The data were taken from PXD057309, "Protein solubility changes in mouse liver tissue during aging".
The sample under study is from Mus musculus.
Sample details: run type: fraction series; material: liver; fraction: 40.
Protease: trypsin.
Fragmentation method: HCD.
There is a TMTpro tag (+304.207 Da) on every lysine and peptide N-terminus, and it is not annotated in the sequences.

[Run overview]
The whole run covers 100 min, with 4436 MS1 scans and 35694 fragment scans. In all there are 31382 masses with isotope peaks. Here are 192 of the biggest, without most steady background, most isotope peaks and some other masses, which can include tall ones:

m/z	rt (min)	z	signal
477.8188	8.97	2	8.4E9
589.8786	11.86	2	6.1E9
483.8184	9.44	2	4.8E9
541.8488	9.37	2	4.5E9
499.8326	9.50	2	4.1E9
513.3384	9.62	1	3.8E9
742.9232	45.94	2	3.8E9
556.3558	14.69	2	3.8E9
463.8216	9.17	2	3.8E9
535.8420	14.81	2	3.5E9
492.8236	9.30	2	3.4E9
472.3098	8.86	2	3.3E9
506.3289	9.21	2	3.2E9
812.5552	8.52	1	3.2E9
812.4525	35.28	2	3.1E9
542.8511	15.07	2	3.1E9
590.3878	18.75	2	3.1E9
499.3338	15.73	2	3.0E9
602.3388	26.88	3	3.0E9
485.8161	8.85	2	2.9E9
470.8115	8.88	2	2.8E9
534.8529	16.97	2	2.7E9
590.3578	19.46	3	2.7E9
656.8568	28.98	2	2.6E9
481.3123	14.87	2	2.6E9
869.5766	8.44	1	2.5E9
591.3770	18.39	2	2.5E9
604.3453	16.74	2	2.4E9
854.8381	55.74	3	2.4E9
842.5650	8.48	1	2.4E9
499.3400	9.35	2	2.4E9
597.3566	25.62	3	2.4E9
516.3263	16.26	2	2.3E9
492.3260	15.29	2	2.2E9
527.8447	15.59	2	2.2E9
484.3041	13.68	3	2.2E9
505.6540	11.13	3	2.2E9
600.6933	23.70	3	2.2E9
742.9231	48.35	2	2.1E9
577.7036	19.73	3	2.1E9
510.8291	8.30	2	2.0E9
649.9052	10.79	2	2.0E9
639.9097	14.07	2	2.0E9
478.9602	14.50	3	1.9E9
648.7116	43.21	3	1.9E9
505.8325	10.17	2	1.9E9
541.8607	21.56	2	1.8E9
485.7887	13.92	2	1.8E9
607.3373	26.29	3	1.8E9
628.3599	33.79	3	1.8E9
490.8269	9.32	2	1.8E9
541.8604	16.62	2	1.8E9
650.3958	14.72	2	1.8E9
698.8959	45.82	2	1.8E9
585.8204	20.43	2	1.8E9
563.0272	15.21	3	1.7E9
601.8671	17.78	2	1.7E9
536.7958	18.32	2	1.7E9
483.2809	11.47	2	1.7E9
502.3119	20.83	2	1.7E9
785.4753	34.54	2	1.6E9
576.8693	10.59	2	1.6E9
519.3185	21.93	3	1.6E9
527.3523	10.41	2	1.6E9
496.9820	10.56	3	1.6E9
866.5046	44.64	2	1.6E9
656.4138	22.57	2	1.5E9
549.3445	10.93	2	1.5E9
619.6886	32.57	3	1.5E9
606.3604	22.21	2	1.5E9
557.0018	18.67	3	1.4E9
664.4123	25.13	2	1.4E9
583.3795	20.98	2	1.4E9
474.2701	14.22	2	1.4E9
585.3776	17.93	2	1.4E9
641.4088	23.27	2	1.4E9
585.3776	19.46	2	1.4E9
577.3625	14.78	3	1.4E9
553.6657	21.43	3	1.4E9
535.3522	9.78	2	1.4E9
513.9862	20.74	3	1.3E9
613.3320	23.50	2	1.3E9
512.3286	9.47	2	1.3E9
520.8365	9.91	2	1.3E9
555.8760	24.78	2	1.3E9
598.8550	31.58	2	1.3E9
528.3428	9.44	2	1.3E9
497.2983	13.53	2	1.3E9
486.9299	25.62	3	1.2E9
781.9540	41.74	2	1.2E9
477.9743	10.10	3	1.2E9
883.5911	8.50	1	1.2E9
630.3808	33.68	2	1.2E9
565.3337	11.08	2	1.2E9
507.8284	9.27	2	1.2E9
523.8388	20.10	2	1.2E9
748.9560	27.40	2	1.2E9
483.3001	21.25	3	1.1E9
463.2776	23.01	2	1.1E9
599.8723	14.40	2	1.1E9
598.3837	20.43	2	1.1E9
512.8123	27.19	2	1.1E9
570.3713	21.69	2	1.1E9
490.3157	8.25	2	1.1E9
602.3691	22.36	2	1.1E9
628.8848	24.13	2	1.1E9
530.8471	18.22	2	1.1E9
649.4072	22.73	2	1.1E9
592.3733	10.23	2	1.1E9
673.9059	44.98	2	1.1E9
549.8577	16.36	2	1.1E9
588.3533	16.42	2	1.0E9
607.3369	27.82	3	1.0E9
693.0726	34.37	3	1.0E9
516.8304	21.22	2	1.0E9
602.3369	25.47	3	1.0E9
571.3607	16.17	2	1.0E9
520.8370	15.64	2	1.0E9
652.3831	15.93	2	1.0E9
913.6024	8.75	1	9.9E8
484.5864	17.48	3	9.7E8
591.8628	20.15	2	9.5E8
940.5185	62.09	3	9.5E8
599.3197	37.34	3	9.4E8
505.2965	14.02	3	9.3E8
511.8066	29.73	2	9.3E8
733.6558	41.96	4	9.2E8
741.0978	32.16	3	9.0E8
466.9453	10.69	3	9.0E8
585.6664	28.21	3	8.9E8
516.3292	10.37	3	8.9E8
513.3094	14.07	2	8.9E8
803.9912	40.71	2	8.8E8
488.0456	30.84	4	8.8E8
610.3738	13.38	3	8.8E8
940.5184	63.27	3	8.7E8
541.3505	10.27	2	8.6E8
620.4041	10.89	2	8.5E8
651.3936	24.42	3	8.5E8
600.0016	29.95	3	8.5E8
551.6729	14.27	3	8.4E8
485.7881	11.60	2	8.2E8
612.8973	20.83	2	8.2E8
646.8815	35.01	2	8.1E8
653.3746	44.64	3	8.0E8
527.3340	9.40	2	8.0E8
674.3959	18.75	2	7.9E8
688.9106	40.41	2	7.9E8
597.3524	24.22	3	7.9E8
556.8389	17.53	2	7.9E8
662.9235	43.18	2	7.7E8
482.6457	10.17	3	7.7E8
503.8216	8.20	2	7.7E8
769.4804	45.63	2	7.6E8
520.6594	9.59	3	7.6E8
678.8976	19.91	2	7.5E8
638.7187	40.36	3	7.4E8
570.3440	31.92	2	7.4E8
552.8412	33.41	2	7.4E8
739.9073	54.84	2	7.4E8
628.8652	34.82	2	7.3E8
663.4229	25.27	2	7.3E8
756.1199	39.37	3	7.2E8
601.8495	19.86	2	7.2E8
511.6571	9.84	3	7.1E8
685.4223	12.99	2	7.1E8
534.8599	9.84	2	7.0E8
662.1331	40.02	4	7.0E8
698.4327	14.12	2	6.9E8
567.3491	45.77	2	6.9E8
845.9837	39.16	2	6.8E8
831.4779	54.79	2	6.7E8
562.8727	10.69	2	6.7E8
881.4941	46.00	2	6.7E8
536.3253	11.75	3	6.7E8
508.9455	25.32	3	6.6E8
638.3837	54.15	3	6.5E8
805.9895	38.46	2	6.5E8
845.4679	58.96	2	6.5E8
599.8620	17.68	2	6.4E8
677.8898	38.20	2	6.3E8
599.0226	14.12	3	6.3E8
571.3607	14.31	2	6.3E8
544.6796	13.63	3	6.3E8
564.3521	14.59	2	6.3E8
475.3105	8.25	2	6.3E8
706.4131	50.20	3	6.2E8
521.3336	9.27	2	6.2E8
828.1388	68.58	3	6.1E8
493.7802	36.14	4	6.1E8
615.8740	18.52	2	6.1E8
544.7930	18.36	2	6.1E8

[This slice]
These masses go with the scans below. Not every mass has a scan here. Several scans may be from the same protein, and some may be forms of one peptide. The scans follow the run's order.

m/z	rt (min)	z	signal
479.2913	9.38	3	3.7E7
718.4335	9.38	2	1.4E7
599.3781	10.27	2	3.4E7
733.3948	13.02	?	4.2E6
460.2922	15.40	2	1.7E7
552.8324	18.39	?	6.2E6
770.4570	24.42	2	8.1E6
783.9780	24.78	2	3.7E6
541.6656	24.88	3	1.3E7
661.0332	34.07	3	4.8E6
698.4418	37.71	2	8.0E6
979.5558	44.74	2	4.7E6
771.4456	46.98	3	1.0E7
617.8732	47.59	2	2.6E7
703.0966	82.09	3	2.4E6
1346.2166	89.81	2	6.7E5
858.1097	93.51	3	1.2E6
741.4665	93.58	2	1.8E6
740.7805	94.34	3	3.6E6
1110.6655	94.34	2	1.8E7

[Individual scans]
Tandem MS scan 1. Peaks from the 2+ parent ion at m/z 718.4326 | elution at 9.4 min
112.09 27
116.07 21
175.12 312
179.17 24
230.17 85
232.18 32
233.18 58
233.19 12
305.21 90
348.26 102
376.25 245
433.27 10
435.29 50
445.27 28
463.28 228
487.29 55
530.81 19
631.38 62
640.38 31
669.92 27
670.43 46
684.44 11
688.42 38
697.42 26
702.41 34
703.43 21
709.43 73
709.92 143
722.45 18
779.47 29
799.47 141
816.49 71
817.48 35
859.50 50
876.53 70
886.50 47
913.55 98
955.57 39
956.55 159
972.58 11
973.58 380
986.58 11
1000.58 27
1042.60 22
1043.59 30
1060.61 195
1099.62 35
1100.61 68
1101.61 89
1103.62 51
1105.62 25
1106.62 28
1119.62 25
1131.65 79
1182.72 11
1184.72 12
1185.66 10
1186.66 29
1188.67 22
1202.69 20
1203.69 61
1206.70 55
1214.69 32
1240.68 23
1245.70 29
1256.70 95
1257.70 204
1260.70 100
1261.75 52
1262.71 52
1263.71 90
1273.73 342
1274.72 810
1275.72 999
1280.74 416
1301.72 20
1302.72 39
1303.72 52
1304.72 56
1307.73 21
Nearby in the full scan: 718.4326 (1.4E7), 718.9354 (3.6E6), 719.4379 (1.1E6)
Peaks accounted for: imm. R-NH3 at 112.09, y1 at 175.12, cleaved tag at 305.21, a1 at 348.26, b1 at 376.25, a2 at 435.29, b2-H2O at 445.27, b2 at 463.28, y6(2+) at 487.29, y7(2+) at 530.81, b7(2+) at 631.38, int(PPGK) at 684.44, int(PGKD) at 702.41, precursor-H2O(2+) at 709.43, precursor-NH3(2+) at 709.92, y3 at 722.45, y4 at 779.47, int(PPGKD) at 799.47, y5-NH3 at 859.50, y5 at 876.53, y6-H2O at 955.57, y6-NH3 at 956.55, y6 at 973.58, y7-H2O at 1042.60, y7-NH3 at 1043.59, y7 at 1060.61, b7 at 1261.75
Top hit: ASPPGKDR, almost certain, 99%
From: Spectrin beta chain (Sptbn2, Q68FG2)

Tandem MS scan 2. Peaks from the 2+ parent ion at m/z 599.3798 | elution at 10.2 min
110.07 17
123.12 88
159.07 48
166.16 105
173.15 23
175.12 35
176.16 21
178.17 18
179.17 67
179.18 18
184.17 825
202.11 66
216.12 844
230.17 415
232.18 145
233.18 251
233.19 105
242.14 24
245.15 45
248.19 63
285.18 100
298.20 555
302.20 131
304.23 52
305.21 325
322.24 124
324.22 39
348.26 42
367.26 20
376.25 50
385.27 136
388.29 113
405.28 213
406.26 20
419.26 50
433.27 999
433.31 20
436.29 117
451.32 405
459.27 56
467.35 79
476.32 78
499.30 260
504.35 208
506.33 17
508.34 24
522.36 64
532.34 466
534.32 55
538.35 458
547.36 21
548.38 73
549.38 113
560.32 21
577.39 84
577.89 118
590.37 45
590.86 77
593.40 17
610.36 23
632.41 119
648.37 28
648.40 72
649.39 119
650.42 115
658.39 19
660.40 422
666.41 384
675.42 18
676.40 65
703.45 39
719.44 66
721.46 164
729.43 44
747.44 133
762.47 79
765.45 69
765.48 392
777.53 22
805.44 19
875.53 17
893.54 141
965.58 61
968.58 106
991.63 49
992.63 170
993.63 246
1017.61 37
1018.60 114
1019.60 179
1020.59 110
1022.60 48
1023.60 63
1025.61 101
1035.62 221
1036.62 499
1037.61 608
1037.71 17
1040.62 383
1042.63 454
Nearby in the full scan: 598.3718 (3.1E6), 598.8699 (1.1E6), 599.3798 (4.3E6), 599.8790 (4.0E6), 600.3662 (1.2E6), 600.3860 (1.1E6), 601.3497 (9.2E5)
Peaks accounted for: no assignments
Top hit: unassigned

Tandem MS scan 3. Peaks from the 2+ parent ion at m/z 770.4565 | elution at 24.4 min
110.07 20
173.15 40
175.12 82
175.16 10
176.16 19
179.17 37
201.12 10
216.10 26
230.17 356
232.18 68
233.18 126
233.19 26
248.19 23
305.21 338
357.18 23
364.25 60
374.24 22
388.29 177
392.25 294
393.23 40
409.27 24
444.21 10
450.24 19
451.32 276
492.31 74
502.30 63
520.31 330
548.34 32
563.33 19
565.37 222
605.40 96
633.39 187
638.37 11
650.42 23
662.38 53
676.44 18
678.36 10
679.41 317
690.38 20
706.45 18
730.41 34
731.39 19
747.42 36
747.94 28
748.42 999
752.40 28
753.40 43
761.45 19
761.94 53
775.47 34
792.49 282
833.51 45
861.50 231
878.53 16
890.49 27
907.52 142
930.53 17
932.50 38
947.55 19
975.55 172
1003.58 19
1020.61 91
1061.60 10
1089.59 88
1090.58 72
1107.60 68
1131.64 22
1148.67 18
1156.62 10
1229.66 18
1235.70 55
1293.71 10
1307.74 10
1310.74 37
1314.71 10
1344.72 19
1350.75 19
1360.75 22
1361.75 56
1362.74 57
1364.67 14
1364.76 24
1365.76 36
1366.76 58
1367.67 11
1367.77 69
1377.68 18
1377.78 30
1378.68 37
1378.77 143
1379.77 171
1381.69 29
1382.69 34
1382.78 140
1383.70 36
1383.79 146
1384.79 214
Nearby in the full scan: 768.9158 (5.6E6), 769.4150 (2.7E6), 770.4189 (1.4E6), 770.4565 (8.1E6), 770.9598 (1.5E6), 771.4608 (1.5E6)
Peaks accounted for: cleaved tag at 305.21, int(QLD) at 357.18, a1 at 364.25, b1 at 392.25, y1 at 451.32, a2 at 492.31, b2-H2O at 502.30, b2 at 520.31, y2-NH3 at 548.34, y2 at 565.37, a3 at 605.40, b3 at 633.39, y3-NH3 at 662.38, y3 at 679.41, b4-H2O at 730.41, b4-NH3 at 731.39, b4 at 748.42, precursor-H2O(2+) at 761.45, precursor-NH3(2+) at 761.94, y4-NH3 at 775.47, y4 at 792.49, a5 at 833.51, b5 at 861.50, y5-NH3 at 890.49, y5 at 907.52, a6 at 947.55, b6 at 975.55, y6-NH3 at 1003.58, y6 at 1020.61, a7 at 1061.60, b7 at 1089.59, y7-NH3 at 1131.64, y7 at 1148.67
Top hit: SQLDINNK, almost certain, 99%
From: Dynamin-1-like protein (Dnm1l, Q8K1M6)

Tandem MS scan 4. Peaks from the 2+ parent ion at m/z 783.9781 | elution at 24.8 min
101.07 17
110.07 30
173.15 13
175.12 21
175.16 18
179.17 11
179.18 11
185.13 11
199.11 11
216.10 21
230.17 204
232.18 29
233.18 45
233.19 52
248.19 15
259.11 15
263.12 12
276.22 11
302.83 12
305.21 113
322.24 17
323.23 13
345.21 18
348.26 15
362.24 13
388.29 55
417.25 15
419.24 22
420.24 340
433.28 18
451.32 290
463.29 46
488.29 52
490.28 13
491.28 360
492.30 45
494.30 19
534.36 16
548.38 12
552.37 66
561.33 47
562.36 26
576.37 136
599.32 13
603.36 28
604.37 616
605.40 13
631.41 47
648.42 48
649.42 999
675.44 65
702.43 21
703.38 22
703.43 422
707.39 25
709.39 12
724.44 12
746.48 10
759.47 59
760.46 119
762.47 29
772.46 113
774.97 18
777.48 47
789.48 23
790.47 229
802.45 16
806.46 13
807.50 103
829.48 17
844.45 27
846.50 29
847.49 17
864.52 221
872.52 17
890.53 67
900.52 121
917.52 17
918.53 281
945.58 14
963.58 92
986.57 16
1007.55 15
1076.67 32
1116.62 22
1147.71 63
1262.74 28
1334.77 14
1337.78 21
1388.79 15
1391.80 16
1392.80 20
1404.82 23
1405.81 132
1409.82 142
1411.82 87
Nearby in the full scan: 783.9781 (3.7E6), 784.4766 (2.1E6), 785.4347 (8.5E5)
Peaks accounted for: imm. Q at 101.07, int(AL) at 185.13, int(PT) at 199.11, int(SQ) at 216.10, cleaved tag at 305.21, b1 at 420.24, y1 at 451.32, a2 at 463.29, b2 at 491.28, y2-H2O at 534.36, y2 at 552.37, a3 at 576.37, b3 at 604.37, y3-H2O at 631.41, y3 at 649.42, a4 at 675.44, b4 at 703.43, y4-H2O at 759.47, y4-NH3 at 760.46, a5 at 762.47, b5-H2O at 772.46, precursor-H2O(2+) at 774.97, y4 at 777.48, b5 at 790.47, y5-H2O at 846.50, y5-NH3 at 847.49, y5 at 864.52, a6 at 890.53, b6-H2O at 900.52, b6 at 918.53, y6-H2O at 945.58, y6 at 963.58, y7 at 1076.67, b8 at 1116.62, y8 at 1147.71
Top hit: DALVSQPTK, almost certain, 99%
From: Collagen alpha-1(XIV) chain (Col14a1, Q80X19)

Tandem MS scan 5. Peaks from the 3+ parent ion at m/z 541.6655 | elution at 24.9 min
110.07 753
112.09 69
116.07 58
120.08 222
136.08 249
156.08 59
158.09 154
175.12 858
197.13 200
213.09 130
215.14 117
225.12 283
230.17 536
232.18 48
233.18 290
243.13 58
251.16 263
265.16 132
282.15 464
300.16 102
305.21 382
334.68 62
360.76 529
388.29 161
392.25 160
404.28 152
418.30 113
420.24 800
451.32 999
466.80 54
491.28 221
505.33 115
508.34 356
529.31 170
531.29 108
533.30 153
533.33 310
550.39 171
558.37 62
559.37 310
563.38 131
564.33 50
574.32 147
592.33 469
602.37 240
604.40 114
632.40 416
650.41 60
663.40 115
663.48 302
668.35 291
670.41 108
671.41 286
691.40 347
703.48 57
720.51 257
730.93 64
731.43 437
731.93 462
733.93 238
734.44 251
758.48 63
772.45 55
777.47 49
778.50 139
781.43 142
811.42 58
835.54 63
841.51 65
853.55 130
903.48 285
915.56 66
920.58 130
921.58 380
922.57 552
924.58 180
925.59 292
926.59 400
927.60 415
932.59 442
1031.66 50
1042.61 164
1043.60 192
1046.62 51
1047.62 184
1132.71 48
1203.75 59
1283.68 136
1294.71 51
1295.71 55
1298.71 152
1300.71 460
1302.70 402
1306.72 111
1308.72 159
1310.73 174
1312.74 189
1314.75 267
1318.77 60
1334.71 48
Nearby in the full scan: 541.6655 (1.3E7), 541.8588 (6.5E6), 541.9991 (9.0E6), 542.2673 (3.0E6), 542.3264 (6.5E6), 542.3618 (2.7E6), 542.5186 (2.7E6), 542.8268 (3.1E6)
Peaks accounted for: imm. R-NH3 at 112.09, y1-NH3 at 158.09, y1 at 175.12, cleaved tag at 305.21, y3(2+) at 360.76, a1 at 392.25, b1 at 420.24, y5(2+) at 466.80, b2 at 491.28, a3 at 564.33, b3-H2O at 574.32, b3 at 592.33, y8(2+) at 602.37, a4 at 663.40, b4 at 691.40, y3-NH3 at 703.48, y3 at 720.51, int(PDLK) at 758.48, y4 at 835.54, b6 at 903.48, y5-NH3 at 915.56, y5 at 932.59, y6 at 1031.66, y7 at 1132.71, y8 at 1203.75
Top hit: DATVPDLKR, almost certain, 99%
From: Iodotyrosine deiodinase 1 (Iyd, Q9DCX8)

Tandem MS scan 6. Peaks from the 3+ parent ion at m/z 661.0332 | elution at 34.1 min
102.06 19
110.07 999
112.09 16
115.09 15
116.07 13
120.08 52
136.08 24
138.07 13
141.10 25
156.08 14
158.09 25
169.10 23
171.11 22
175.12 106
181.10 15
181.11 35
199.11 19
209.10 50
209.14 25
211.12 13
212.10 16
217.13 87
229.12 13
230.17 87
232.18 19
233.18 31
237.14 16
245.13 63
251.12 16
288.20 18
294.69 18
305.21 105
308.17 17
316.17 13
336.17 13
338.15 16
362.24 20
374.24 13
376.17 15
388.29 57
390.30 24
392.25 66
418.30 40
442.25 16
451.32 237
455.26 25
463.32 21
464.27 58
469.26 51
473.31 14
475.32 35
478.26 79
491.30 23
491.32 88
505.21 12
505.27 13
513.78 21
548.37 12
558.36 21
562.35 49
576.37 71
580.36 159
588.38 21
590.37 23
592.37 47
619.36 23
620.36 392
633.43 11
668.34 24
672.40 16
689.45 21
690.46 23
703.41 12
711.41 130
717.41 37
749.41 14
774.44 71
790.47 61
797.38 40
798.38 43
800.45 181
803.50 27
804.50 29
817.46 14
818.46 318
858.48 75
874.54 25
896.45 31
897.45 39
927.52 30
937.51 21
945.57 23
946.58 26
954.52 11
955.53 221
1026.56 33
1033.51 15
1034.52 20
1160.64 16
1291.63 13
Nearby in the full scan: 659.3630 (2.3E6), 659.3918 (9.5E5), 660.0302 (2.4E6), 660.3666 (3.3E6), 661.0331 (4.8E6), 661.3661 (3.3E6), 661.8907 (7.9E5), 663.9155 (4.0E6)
Peaks accounted for: imm. E at 102.06, imm. H at 110.07, imm. F at 120.08, int(AP-CO) at 141.10, int(AP) at 169.10, int(PT-CO) at 171.11, int(PT-H2O) at 181.10, int(HA-CO) at 181.11, int(PT) at 199.11, int(HA) at 209.10, int(PF-CO) at 217.13, int(VE) at 229.12, int(PF) at 245.13, cleaved tag at 305.21, int(APF) at 316.17, int(PTH) at 336.17, int(PFM) at 376.17, b1 at 392.25, y1 at 451.32, a2 at 463.32, b6-H2O(2+) at 469.26, b2-H2O at 473.31, b6(2+) at 478.26, b2 at 491.32, int(PFME) at 505.21, y6-NH3(2+) at 505.27, b7(2+) at 513.78, y2-H2O at 562.35, y2 at 580.36, a3 at 592.37, b3 at 620.36, y3 at 711.41, b4 at 717.41, a5 at 790.47, b5-H2O at 800.45, b5 at 818.46, y4 at 858.48, a6 at 927.52, b6-H2O at 937.51, b6 at 955.53, b7 at 1026.56
Top hit: SVEPTHAPFMEK, almost certain, 99%
From: Microtubule-actin cross-linking factor 1, isoforms 6/7 (Macf1, Q69ZZ9)
Probable second peptide in the scan: GITINAAHVEYSTAAR, 3+, precursor 660.03. Ions: y1 at 175.12, b2 at 475.32, b3 at 576.37, y6 at 668.34, b4 at 689.45, y7 at 797.38, b5 at 803.50, b6 at 874.54, y8 at 896.45, b7 at 945.57, y9 at 1033.51

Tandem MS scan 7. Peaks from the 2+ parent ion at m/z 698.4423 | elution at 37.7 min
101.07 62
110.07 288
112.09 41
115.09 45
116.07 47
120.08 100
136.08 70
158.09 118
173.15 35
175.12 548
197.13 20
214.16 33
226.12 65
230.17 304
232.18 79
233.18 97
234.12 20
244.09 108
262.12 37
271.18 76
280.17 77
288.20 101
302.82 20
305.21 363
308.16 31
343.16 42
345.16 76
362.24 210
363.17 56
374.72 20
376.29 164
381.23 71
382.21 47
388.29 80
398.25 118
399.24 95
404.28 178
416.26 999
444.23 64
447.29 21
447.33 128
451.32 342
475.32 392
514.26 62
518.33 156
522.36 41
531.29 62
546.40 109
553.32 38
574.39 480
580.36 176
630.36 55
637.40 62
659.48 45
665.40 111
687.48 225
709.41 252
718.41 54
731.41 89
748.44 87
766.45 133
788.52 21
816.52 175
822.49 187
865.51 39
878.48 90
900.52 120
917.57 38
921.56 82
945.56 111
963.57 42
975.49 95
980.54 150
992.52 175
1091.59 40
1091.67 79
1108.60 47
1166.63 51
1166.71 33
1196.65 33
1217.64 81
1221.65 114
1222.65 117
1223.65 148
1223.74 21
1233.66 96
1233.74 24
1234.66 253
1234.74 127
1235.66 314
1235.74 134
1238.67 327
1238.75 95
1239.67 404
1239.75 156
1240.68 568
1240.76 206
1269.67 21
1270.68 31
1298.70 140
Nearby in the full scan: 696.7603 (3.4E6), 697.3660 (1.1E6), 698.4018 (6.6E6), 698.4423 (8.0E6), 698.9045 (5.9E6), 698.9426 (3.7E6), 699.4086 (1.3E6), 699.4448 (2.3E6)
Peaks accounted for: cleaved tag at 305.21, b1 at 362.24, a2 at 447.33, y1 at 451.32, b2 at 475.32, a3 at 546.40, b3 at 574.39, y2 at 580.36, a4 at 659.48, b4 at 687.48, y3 at 709.41, a5 at 788.52, b5 at 816.52, y4 at 822.49, a6 at 917.57, y5 at 921.56, b6 at 945.56
Top hit: GLVIEEK, almost certain, 99%
From: Phosphopantothenate--cysteine ligase (Ppcs, Q8VDG5)
Probable second peptide in the scan: VNFTVDQIR, 2+, precursor 698.40. Ions: y1 at 175.12, y2 at 288.20, y3 at 416.26, b2 at 518.33, y4 at 531.29, y5 at 630.36, b3 at 665.40, y6 at 731.41, b4 at 766.45, b5 at 865.51, y7 at 878.48, b6 at 980.54, y8 at 992.52, b7 at 1108.60

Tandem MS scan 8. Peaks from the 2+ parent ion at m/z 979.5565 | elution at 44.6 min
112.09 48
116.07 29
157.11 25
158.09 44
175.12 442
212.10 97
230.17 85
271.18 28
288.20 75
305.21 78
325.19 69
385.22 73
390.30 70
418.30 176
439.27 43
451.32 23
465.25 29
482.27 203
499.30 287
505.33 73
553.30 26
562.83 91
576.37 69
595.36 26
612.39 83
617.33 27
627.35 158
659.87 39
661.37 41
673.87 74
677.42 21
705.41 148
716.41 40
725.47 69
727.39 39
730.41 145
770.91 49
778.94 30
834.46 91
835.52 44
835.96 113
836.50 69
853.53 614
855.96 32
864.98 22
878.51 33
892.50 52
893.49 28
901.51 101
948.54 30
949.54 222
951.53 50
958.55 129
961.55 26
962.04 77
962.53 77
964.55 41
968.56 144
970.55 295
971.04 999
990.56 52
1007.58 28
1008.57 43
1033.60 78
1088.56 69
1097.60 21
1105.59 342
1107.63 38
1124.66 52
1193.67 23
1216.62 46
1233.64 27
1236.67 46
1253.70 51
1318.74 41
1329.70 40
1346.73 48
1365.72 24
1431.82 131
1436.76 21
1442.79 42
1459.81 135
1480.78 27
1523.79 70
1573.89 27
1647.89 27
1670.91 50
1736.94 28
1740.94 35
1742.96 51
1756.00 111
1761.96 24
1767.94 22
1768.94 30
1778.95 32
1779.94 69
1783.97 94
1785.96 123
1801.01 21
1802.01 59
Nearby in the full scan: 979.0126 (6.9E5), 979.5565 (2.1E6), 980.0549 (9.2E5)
Peaks accounted for: imm. R-NH3 at 112.09, y1-H2O at 157.11, y1-NH3 at 158.09, y1 at 175.12, int(PN) at 212.10, y2-NH3 at 271.18, y2 at 288.20, cleaved tag at 305.21, int(LPN) at 325.19, y3-NH3 at 385.22, a1 at 390.30, b1 at 418.30, y4-NH3 at 482.27, y4 at 499.30, b2 at 505.33, b7(2+) at 553.30, y9(2+) at 562.83, b3 at 576.37, y5-NH3 at 595.36, y5 at 612.39, b8(2+) at 617.33, y10(2+) at 627.35, b9(2+) at 673.87, a4 at 677.42, b4 at 705.41, y6 at 725.47, y12(2+) at 727.39, b10(2+) at 730.41, y13(2+) at 770.91, b11(2+) at 778.94, b5 at 834.46, b12(2+) at 835.96, y7-NH3 at 836.50, y7 at 853.53, b13(2+) at 892.50, y8-NH3 at 951.53, y8 at 968.56, precursor-H2O(2+) at 970.55, precursor-NH3(2+) at 971.04, b6 at 990.56, b7-NH3 at 1088.56, b7 at 1105.59, y9-NH3 at 1107.63, y9 at 1124.66, b8-NH3 at 1216.62, b8 at 1233.64, y10-NH3 at 1236.67, y10 at 1253.70, a9 at 1318.74, b9-NH3 at 1329.70, b9 at 1346.73, y11-NH3 at 1365.72, a10 at 1431.82, y12-NH3 at 1436.76, b10-NH3 at 1442.79, b10 at 1459.81, y13-NH3 at 1523.79, b12 at 1670.91
Top hit: LSAEERDQLLPNLR, almost certain, 99%
From: Pterin-4-alpha-carbinolamine dehydratase (Pcbd1, P61458)

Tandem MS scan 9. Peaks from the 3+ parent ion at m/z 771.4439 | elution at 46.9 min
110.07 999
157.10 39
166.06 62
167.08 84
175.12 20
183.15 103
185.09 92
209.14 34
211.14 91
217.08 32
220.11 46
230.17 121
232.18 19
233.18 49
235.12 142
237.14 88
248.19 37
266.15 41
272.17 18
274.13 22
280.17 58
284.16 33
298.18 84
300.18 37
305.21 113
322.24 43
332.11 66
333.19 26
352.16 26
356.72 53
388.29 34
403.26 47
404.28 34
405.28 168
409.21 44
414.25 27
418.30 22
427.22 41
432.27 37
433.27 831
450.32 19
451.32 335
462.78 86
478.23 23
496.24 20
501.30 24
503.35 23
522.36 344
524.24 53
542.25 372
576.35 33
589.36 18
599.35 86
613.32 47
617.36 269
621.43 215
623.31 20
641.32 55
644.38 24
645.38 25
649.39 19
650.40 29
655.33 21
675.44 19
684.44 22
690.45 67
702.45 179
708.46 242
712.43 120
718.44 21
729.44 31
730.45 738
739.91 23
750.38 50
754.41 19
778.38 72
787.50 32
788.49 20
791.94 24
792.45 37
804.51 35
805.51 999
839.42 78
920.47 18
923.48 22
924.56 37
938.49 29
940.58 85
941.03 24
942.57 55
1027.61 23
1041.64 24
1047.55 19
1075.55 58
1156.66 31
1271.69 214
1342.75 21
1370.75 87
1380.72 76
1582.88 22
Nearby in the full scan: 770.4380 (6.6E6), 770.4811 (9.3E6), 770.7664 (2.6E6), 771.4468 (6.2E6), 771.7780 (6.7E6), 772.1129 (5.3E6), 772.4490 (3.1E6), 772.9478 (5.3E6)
Peaks accounted for: imm. H at 110.07, int(PS-CO) at 157.10, int(PS-H2O) at 167.08, int(LP-CO) at 183.15, int(PS) at 185.09, int(VH-CO) at 209.14, int(LP) at 211.14, int(SE) at 217.08, int(HP) at 235.12, int(VH) at 237.14, int(PSV-H2O) at 266.15, int(PSL-H2O) at 280.17, int(PSV) at 284.16, int(PSL) at 298.18, cleaved tag at 305.21, int(SED) at 332.11, int(DVH) at 352.16, y5(2+) at 403.26, a1 at 405.28, int(PLSE) at 427.22, b1 at 433.27, y1 at 451.32, y6-H2O(2+) at 462.78, y2 at 522.36, int(PLSED) at 542.25, a3 at 589.36, b3-H2O at 599.35, b3 at 617.36, y3 at 621.43, int(PLSEDV) at 641.32, y4-H2O at 690.45, a4 at 702.45, y4 at 708.46, b4-H2O at 712.43, b4 at 730.45, b11(2+) at 754.41, y5-H2O at 787.50, y5-NH3 at 788.49, y12(2+) at 791.94, y12(2+) iso1 at 792.45, y5 at 805.51, y6-H2O at 924.56, b6 at 940.58, y6 at 942.57, b7 at 1027.61, y7 at 1041.64, b8 at 1156.66, b9 at 1271.69, a10 at 1342.75, b10 at 1370.75, y12 at 1582.88
Top hit: QPSLPLSEDVHPSVAK, almost certain, 99%
From: BAG family molecular chaperone regulator 5 (Bag5, Q8CI32)

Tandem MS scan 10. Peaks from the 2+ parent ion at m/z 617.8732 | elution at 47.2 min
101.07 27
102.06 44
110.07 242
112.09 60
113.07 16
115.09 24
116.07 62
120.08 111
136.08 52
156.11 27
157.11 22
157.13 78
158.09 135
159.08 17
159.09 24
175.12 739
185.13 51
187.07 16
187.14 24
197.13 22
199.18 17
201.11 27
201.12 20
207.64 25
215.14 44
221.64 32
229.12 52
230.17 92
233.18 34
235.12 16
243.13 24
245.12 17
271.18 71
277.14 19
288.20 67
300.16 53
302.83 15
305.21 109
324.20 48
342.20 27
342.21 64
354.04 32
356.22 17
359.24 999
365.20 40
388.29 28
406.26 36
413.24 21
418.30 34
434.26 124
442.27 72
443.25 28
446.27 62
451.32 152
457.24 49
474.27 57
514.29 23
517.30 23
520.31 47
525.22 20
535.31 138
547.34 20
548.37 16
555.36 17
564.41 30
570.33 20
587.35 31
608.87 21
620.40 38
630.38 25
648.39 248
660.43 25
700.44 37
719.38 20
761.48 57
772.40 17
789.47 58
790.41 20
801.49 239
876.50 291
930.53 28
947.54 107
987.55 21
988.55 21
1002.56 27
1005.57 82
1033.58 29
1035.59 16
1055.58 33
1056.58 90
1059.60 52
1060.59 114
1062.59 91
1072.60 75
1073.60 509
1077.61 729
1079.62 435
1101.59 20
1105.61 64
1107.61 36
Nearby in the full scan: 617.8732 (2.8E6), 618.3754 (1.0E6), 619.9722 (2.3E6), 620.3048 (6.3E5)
Peaks accounted for: imm. E at 102.06, imm. R-NH3 at 112.09, y1-H2O at 157.11, int(AI-CO) at 157.13, y1-NH3 at 158.09, int(DA-CO) at 159.08, y1 at 175.12, int(AI) at 185.13, int(DA) at 187.07, int(TL-CO) at 187.14, int(TL-H2O) at 197.13, int(LD-CO) at 201.12, int(TL) at 215.14, int(LD) at 229.12, y2-NH3 at 271.18, y2 at 288.20, int(LDA) at 300.16, cleaved tag at 305.21, int(LLD) at 342.20, y3-NH3 at 342.21, y3 at 359.24, a1 at 406.26, int(LLDA) at 413.24, b1 at 434.26, int(TLLD) at 443.25, y4-NH3 at 457.24, y4 at 474.27, b2-H2O at 517.30, b2 at 535.31, y5-NH3 at 570.33, y5 at 587.35, precursor-H2O(2+) at 608.87, a3 at 620.40, b3-H2O at 630.38, b3 at 648.39, y6 at 700.44, b4 at 761.48, y7 at 801.49, b5 at 876.50, b6 at 947.54
Top hit: ETLLDAIR, almost certain, 99%
From: Collagen alpha-1(XIV) chain (Col14a1, Q80X19)

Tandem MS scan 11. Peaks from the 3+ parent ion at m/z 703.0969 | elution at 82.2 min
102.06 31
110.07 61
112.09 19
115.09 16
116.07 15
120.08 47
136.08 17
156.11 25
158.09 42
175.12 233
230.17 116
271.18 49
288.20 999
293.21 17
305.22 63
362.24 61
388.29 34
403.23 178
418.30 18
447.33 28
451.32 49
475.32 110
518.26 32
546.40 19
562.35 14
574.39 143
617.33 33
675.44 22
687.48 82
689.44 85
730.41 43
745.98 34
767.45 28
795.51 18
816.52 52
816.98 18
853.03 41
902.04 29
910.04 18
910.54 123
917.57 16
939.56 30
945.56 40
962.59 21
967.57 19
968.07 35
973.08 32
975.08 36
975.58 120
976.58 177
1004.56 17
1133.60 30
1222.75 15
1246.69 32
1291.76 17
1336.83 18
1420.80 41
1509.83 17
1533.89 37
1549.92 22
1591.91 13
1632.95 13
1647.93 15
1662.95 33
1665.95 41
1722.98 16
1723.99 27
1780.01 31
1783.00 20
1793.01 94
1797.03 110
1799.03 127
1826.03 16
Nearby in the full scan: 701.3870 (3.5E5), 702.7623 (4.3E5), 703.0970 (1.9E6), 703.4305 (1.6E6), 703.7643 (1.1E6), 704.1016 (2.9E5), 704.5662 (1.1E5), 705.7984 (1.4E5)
Compared with scan 7, the neutral mass is about 711.40 Da heavier. Recurring here: scan 7's b1, b2, b3, b4, b5 and b6. Moved by the same mass: that scan's y2 to 1291.76 (y8 here), y3 to 1420.80 (y9 here), y4 to 1533.89 (y10 here), y5 to 1632.95 (y11 here).
Peaks accounted for: imm. E at 102.06, imm. R-NH3 at 112.09, y1-NH3 at 158.09, y1 at 175.12, y2-NH3 at 271.18, y2 at 288.20, cleaved tag at 305.22, b1 at 362.24, y3 at 403.23, a2 at 447.33, b2 at 475.32, y4 at 518.26, a3 at 546.40, int(EK) at 562.35, b3 at 574.39, y5 at 617.33, int(EKI) at 675.44, b4 at 687.48, b7(2+) at 689.44, y6 at 730.41, b8(2+) at 745.98, y10(2+) at 767.45, b9(2+) at 795.51, b5 at 816.52, y11(2+) at 816.98, b10(2+) at 853.03, b11(2+) at 910.54, a6 at 917.57, b6 at 945.56, y8 at 1291.76, y9 at 1420.80, y10 at 1533.89, y11 at 1632.95
Top hit: GLVIEEKIVDDLR, almost certain, 99%
From: Phosphopantothenate--cysteine ligase (Ppcs, Q8VDG5)

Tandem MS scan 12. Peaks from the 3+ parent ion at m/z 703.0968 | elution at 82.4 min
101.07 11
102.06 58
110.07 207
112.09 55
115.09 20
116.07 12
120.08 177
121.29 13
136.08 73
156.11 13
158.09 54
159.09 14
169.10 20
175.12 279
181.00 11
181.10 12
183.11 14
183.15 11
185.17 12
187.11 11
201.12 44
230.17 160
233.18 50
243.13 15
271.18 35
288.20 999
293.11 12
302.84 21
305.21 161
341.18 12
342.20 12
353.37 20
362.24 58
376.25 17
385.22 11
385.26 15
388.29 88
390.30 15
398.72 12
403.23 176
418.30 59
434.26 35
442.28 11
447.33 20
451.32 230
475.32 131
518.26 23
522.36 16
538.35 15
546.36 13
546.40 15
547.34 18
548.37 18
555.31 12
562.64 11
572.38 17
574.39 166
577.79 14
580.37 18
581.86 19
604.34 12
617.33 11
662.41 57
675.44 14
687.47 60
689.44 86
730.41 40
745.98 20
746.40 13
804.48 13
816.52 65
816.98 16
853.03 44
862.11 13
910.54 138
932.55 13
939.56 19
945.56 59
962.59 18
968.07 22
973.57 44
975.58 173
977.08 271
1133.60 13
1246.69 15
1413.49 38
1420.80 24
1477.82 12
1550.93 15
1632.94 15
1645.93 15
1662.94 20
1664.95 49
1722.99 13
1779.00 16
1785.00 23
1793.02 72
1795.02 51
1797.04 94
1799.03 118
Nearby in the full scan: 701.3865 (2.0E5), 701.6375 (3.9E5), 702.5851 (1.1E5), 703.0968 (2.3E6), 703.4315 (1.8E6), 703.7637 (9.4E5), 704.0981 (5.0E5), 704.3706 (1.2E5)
The same precursor as scan 11 and at about the same time. Recurring here: that scan's y1, y2, y3, y4, y5, y6, y9 and y11(2+).
Peaks accounted for: imm. E at 102.06, imm. R-NH3 at 112.09, y1-NH3 at 158.09, y1 at 175.12, int(IE) at 243.13, y2-NH3 at 271.18, y2 at 288.20, cleaved tag at 305.21, b1 at 362.24, y3-H2O at 385.22, y3 at 403.23, a2 at 447.33, b2 at 475.32, y4 at 518.26, a3 at 546.40, b3 at 574.39, y7(2+) at 581.86, y5 at 617.33, int(EKI) at 675.44, b4 at 687.47, b7(2+) at 689.44, y6 at 730.41, b8(2+) at 745.98, int(IEEK) at 804.48, b5 at 816.52, y11(2+) at 816.98, b10(2+) at 853.03, b11(2+) at 910.54, b6 at 945.56, y9 at 1420.80
Top hit: GLVIEEKIVDDLR, almost certain, 99%
From: Phosphopantothenate--cysteine ligase (Ppcs, Q8VDG5)

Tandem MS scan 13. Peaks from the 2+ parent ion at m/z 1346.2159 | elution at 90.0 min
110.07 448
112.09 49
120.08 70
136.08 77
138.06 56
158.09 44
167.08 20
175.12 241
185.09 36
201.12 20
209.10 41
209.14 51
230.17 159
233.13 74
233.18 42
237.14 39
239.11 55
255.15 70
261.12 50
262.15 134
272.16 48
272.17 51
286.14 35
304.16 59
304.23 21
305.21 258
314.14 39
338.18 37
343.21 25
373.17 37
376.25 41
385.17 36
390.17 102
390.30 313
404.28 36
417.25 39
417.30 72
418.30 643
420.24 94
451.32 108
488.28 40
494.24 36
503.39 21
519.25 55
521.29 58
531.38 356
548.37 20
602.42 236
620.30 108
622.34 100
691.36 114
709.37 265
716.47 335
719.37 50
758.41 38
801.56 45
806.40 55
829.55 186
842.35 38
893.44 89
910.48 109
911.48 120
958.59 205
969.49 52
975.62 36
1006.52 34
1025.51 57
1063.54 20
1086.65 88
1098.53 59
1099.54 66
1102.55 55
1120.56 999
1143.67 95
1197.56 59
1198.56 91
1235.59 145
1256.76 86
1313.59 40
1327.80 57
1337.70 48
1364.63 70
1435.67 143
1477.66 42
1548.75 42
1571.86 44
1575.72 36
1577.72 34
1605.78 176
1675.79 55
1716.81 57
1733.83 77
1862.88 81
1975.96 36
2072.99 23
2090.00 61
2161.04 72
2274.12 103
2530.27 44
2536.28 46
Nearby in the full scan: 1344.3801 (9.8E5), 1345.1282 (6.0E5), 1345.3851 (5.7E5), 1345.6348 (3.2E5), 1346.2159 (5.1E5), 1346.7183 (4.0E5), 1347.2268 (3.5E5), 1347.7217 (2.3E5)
Peaks accounted for: imm. R-NH3 at 112.09, y1-NH3 at 158.09, y1 at 175.12, int(LS) at 201.12, y2 at 262.15, cleaved tag at 305.21, a1 at 390.30, b1 at 418.30, a2 at 503.39, y4 at 519.25, b2 at 531.38, b3 at 602.42, y5 at 620.30, b4 at 716.47, y6 at 719.37, a5 at 801.56, y7 at 806.40, b5 at 829.55, y8 at 893.44, b6 at 958.59, y9 at 1006.52, y10 at 1063.54, b7 at 1086.65, y11-H2O at 1102.55, y11 at 1120.56, b8 at 1143.67, y12 at 1235.59, b9 at 1256.76, b10 at 1327.80, precursor-NH3(2+) at 1337.70, y13 at 1364.63, y14 at 1435.67, y15 at 1548.75, b12 at 1571.86, y16 at 1605.78, y17-NH3 at 1716.81, y17 at 1733.83, y18 at 1862.88, y19 at 1975.96, y20-NH3 at 2072.99, y20 at 2090.00, y21 at 2161.04, y22 at 2274.12
Top hit: ILANLEQGLAEDGGLSSVTQESR, almost certain, 99%
From: Trafficking protein particle complex subunit 12 (Trappc12, Q8K2L8)

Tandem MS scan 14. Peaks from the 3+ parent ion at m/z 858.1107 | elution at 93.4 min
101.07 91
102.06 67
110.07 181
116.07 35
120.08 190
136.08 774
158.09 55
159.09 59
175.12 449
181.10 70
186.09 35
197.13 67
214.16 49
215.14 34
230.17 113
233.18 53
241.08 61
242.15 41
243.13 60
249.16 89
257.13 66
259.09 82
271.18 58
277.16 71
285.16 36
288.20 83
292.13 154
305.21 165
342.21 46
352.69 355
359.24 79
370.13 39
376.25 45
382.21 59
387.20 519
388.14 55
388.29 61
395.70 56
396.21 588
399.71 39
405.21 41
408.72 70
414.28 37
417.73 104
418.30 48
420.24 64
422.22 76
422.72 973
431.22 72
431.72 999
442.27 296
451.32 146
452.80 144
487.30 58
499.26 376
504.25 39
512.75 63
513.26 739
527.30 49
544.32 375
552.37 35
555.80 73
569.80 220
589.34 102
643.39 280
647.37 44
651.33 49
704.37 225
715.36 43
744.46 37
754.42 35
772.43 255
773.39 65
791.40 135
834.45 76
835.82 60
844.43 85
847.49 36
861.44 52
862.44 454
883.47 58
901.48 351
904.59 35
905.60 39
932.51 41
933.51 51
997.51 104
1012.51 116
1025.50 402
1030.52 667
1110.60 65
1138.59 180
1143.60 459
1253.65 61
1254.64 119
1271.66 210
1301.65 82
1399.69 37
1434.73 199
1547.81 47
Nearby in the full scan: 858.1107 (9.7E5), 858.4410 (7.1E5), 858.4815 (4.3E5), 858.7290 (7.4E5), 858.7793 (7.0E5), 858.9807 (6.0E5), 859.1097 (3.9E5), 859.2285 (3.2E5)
Peaks accounted for: imm. Q at 101.07, imm. E at 102.06, imm. H at 110.07, imm. F at 120.08, imm. Y at 136.08, y1-NH3 at 158.09, y1 at 175.12, int(GQ) at 186.09, int(QI-CO) at 214.16, int(IE-CO) at 215.14, int(EE-H2O) at 241.08, int(QI) at 242.15, int(IE) at 243.13, int(YL-CO) at 249.16, int(GQA) at 257.13, int(EE) at 259.09, y2-NH3 at 271.18, int(YL) at 277.16, int(VGQ) at 285.16, y2 at 288.20, int(YQ) at 292.13, cleaved tag at 305.21, y3-NH3 at 342.21, b3(2+) at 352.69, y3 at 359.24, int(EEE-H2O) at 370.13, b4-H2O(2+) at 387.20, int(EEE) at 388.14, b4(2+) at 396.21, int(LYQ) at 405.21, a1 at 414.28, b5-H2O(2+) at 422.72, b5(2+) at 431.72, b1 at 442.27, y4 at 487.30, b6-H2O(2+) at 504.25, b6(2+) at 513.26, y5-NH3 at 527.30, y5 at 544.32, b7(2+) at 569.80, b2 at 589.34, y6 at 643.39, b8(2+) at 651.33, b3 at 704.37, b9(2+) at 715.36, y7-H2O at 754.42, y7 at 772.43, b4-H2O at 773.39, b4 at 791.40, a5 at 834.45, b5-H2O at 844.43, b5 at 862.44, y8-H2O at 883.47, y8 at 901.48, a6 at 997.51, y9-H2O at 1012.51, b6 at 1025.50, y9 at 1030.52, a7 at 1110.60, b7 at 1138.59, y10 at 1143.60, y11-H2O at 1253.65, y11-NH3 at 1254.64, y11 at 1271.66, b8 at 1301.65, y12 at 1434.73, y13 at 1547.81
Top hit: HFDSAYLYQIEEEVGQAIR, almost certain, 99%
From: 3-alpha-hydroxysteroid dehydrogenase type 1 (Akr1c14, Q91WT7)

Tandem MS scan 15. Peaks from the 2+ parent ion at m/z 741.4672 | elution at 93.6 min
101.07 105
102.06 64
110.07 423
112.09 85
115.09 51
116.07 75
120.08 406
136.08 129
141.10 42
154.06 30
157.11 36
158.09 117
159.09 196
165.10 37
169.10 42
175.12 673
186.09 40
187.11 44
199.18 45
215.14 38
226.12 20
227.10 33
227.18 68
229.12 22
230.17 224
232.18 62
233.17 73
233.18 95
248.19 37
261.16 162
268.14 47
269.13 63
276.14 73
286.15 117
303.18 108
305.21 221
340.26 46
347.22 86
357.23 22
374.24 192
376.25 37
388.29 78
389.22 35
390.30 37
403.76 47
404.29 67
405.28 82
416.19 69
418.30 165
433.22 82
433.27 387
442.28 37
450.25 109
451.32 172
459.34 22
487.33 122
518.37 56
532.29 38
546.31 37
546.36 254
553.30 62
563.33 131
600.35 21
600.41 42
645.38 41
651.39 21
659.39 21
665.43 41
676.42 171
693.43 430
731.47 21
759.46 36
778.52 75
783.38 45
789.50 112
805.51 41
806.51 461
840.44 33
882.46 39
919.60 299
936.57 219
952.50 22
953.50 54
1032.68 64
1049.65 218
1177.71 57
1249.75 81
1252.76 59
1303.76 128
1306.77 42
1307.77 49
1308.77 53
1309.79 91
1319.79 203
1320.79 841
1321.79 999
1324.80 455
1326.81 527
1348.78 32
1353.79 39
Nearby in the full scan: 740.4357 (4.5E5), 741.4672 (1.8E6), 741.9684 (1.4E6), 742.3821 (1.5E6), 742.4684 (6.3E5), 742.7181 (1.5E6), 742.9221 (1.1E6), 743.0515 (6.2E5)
Peaks accounted for: imm. Q at 101.07, imm. R-NH3 at 112.09, imm. F at 120.08, y1-H2O at 157.11, y1-NH3 at 158.09, y1 at 175.12, y2-NH3 at 286.15, y2 at 303.18, cleaved tag at 305.21, int(ILL) at 340.26, int(IFI) at 374.24, int(LFQ) at 389.22, a1 at 405.28, y3-NH3 at 433.22, b1 at 433.27, y3 at 450.25, int(IFIL) at 487.33, a2 at 518.37, y4-NH3 at 546.31, b2 at 546.36, y4 at 563.33, y5-NH3 at 659.39, a3 at 665.43, y5 at 676.42, b3 at 693.43, a4 at 778.52, y6 at 789.50, b4 at 806.51, b5 at 919.60, y7 at 936.57, b6 at 1032.68, y8 at 1049.65
Top hit: QIFILLFQR, almost certain, 99%
From: Exportin-2 (Cse1l, Q9ERK4)

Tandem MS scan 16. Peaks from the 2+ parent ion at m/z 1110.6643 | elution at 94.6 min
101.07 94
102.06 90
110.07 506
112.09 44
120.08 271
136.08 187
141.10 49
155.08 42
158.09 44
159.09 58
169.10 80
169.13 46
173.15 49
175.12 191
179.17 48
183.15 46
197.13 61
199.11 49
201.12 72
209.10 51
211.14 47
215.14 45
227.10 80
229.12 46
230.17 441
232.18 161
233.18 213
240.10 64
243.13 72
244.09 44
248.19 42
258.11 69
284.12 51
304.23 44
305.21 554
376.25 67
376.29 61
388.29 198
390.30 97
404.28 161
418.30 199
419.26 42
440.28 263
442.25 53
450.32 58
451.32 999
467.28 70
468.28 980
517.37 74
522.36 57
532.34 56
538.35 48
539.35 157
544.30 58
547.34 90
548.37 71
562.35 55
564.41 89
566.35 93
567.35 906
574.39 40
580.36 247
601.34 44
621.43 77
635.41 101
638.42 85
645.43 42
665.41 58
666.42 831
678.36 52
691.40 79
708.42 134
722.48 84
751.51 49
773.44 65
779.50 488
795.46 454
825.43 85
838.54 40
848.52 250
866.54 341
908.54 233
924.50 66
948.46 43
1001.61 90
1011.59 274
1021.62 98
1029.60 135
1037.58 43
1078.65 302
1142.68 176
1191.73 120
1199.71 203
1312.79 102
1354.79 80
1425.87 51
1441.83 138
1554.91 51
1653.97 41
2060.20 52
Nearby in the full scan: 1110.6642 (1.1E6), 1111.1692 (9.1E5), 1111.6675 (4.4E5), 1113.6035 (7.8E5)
Peaks accounted for: imm. Q at 101.07, imm. E at 102.06, imm. Y at 136.08, int(LS) at 201.12, int(QE-H2O) at 240.10, int(QE) at 258.11, cleaved tag at 305.21, a1 at 440.28, y1 at 451.32, b1 at 468.28, a2 at 539.35, y2-H2O at 562.35, b2 at 567.35, y2 at 580.36, a3 at 638.42, b3 at 666.42, y3-NH3 at 691.40, y3 at 708.42, a4 at 751.51, b4 at 779.50, y4 at 795.46, a5 at 838.54, b5-H2O at 848.52, b5 at 866.54, y5 at 908.54, a6 at 1001.61, b6-H2O at 1011.59, y6 at 1021.62, b6 at 1029.60, y7 at 1078.65, b7 at 1142.68, y8 at 1191.73, b8 at 1199.71, b9 at 1312.79, y9 at 1354.79, b10 at 1425.87, y10 at 1441.83, y11 at 1554.91, y12 at 1653.97
Top hit: YVVLSYLGLLSQEK, almost certain, 99%
From: Bcl-2-like protein 13 (Bcl2l13, P59017)

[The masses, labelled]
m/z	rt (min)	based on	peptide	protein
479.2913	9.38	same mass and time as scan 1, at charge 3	ASPPGKDR	Sptbn2
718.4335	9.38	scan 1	ASPPGKDR	Sptbn2
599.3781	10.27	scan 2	no label	-
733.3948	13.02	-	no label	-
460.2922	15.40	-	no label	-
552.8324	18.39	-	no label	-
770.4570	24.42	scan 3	SQLDINNK	Dnm1l
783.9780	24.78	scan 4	DALVSQPTK	Col14a1
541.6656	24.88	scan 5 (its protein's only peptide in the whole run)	DATVPDLKR	Iyd (rests on one peptide)
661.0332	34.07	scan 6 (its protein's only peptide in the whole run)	SVEPTHAPFMEK	Macf1 (rests on one peptide)
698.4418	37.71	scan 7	GLVIEEK	Ppcs
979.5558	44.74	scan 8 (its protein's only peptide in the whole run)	LSAEERDQLLPNLR	Pcbd1 (rests on one peptide)
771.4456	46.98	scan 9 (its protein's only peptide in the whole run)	QPSLPLSEDVHPSVAK	Bag5 (rests on one peptide)
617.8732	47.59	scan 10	ETLLDAIR	Col14a1
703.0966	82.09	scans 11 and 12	GLVIEEKIVDDLR	Ppcs
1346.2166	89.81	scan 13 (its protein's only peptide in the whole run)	ILANLEQGLAEDGGLSSVTQESR	Trappc12 (rests on one peptide)
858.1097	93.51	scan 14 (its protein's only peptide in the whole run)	HFDSAYLYQIEEEVGQAIR	Akr1c14 (rests on one peptide)
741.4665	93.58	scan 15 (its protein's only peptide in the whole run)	QIFILLFQR	Cse1l (rests on one peptide)
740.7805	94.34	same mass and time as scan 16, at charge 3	YVVLSYLGLLSQEK	Bcl2l13
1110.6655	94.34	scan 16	YVVLSYLGLLSQEK	Bcl2l13

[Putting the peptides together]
- Scans 4 and 10: 2 peptides of Collagen alpha-1(XIV) chain (Col14a1, Q80X19). These scans cover residues 1095-1102 and 1268-1276 of its 1797 residues.
- Scans 7, 11 and 12: 2 peptides of Phosphopantothenate--cysteine ligase (Ppcs, Q8VDG5). These scans cover residues 288-300 of its 311 residues.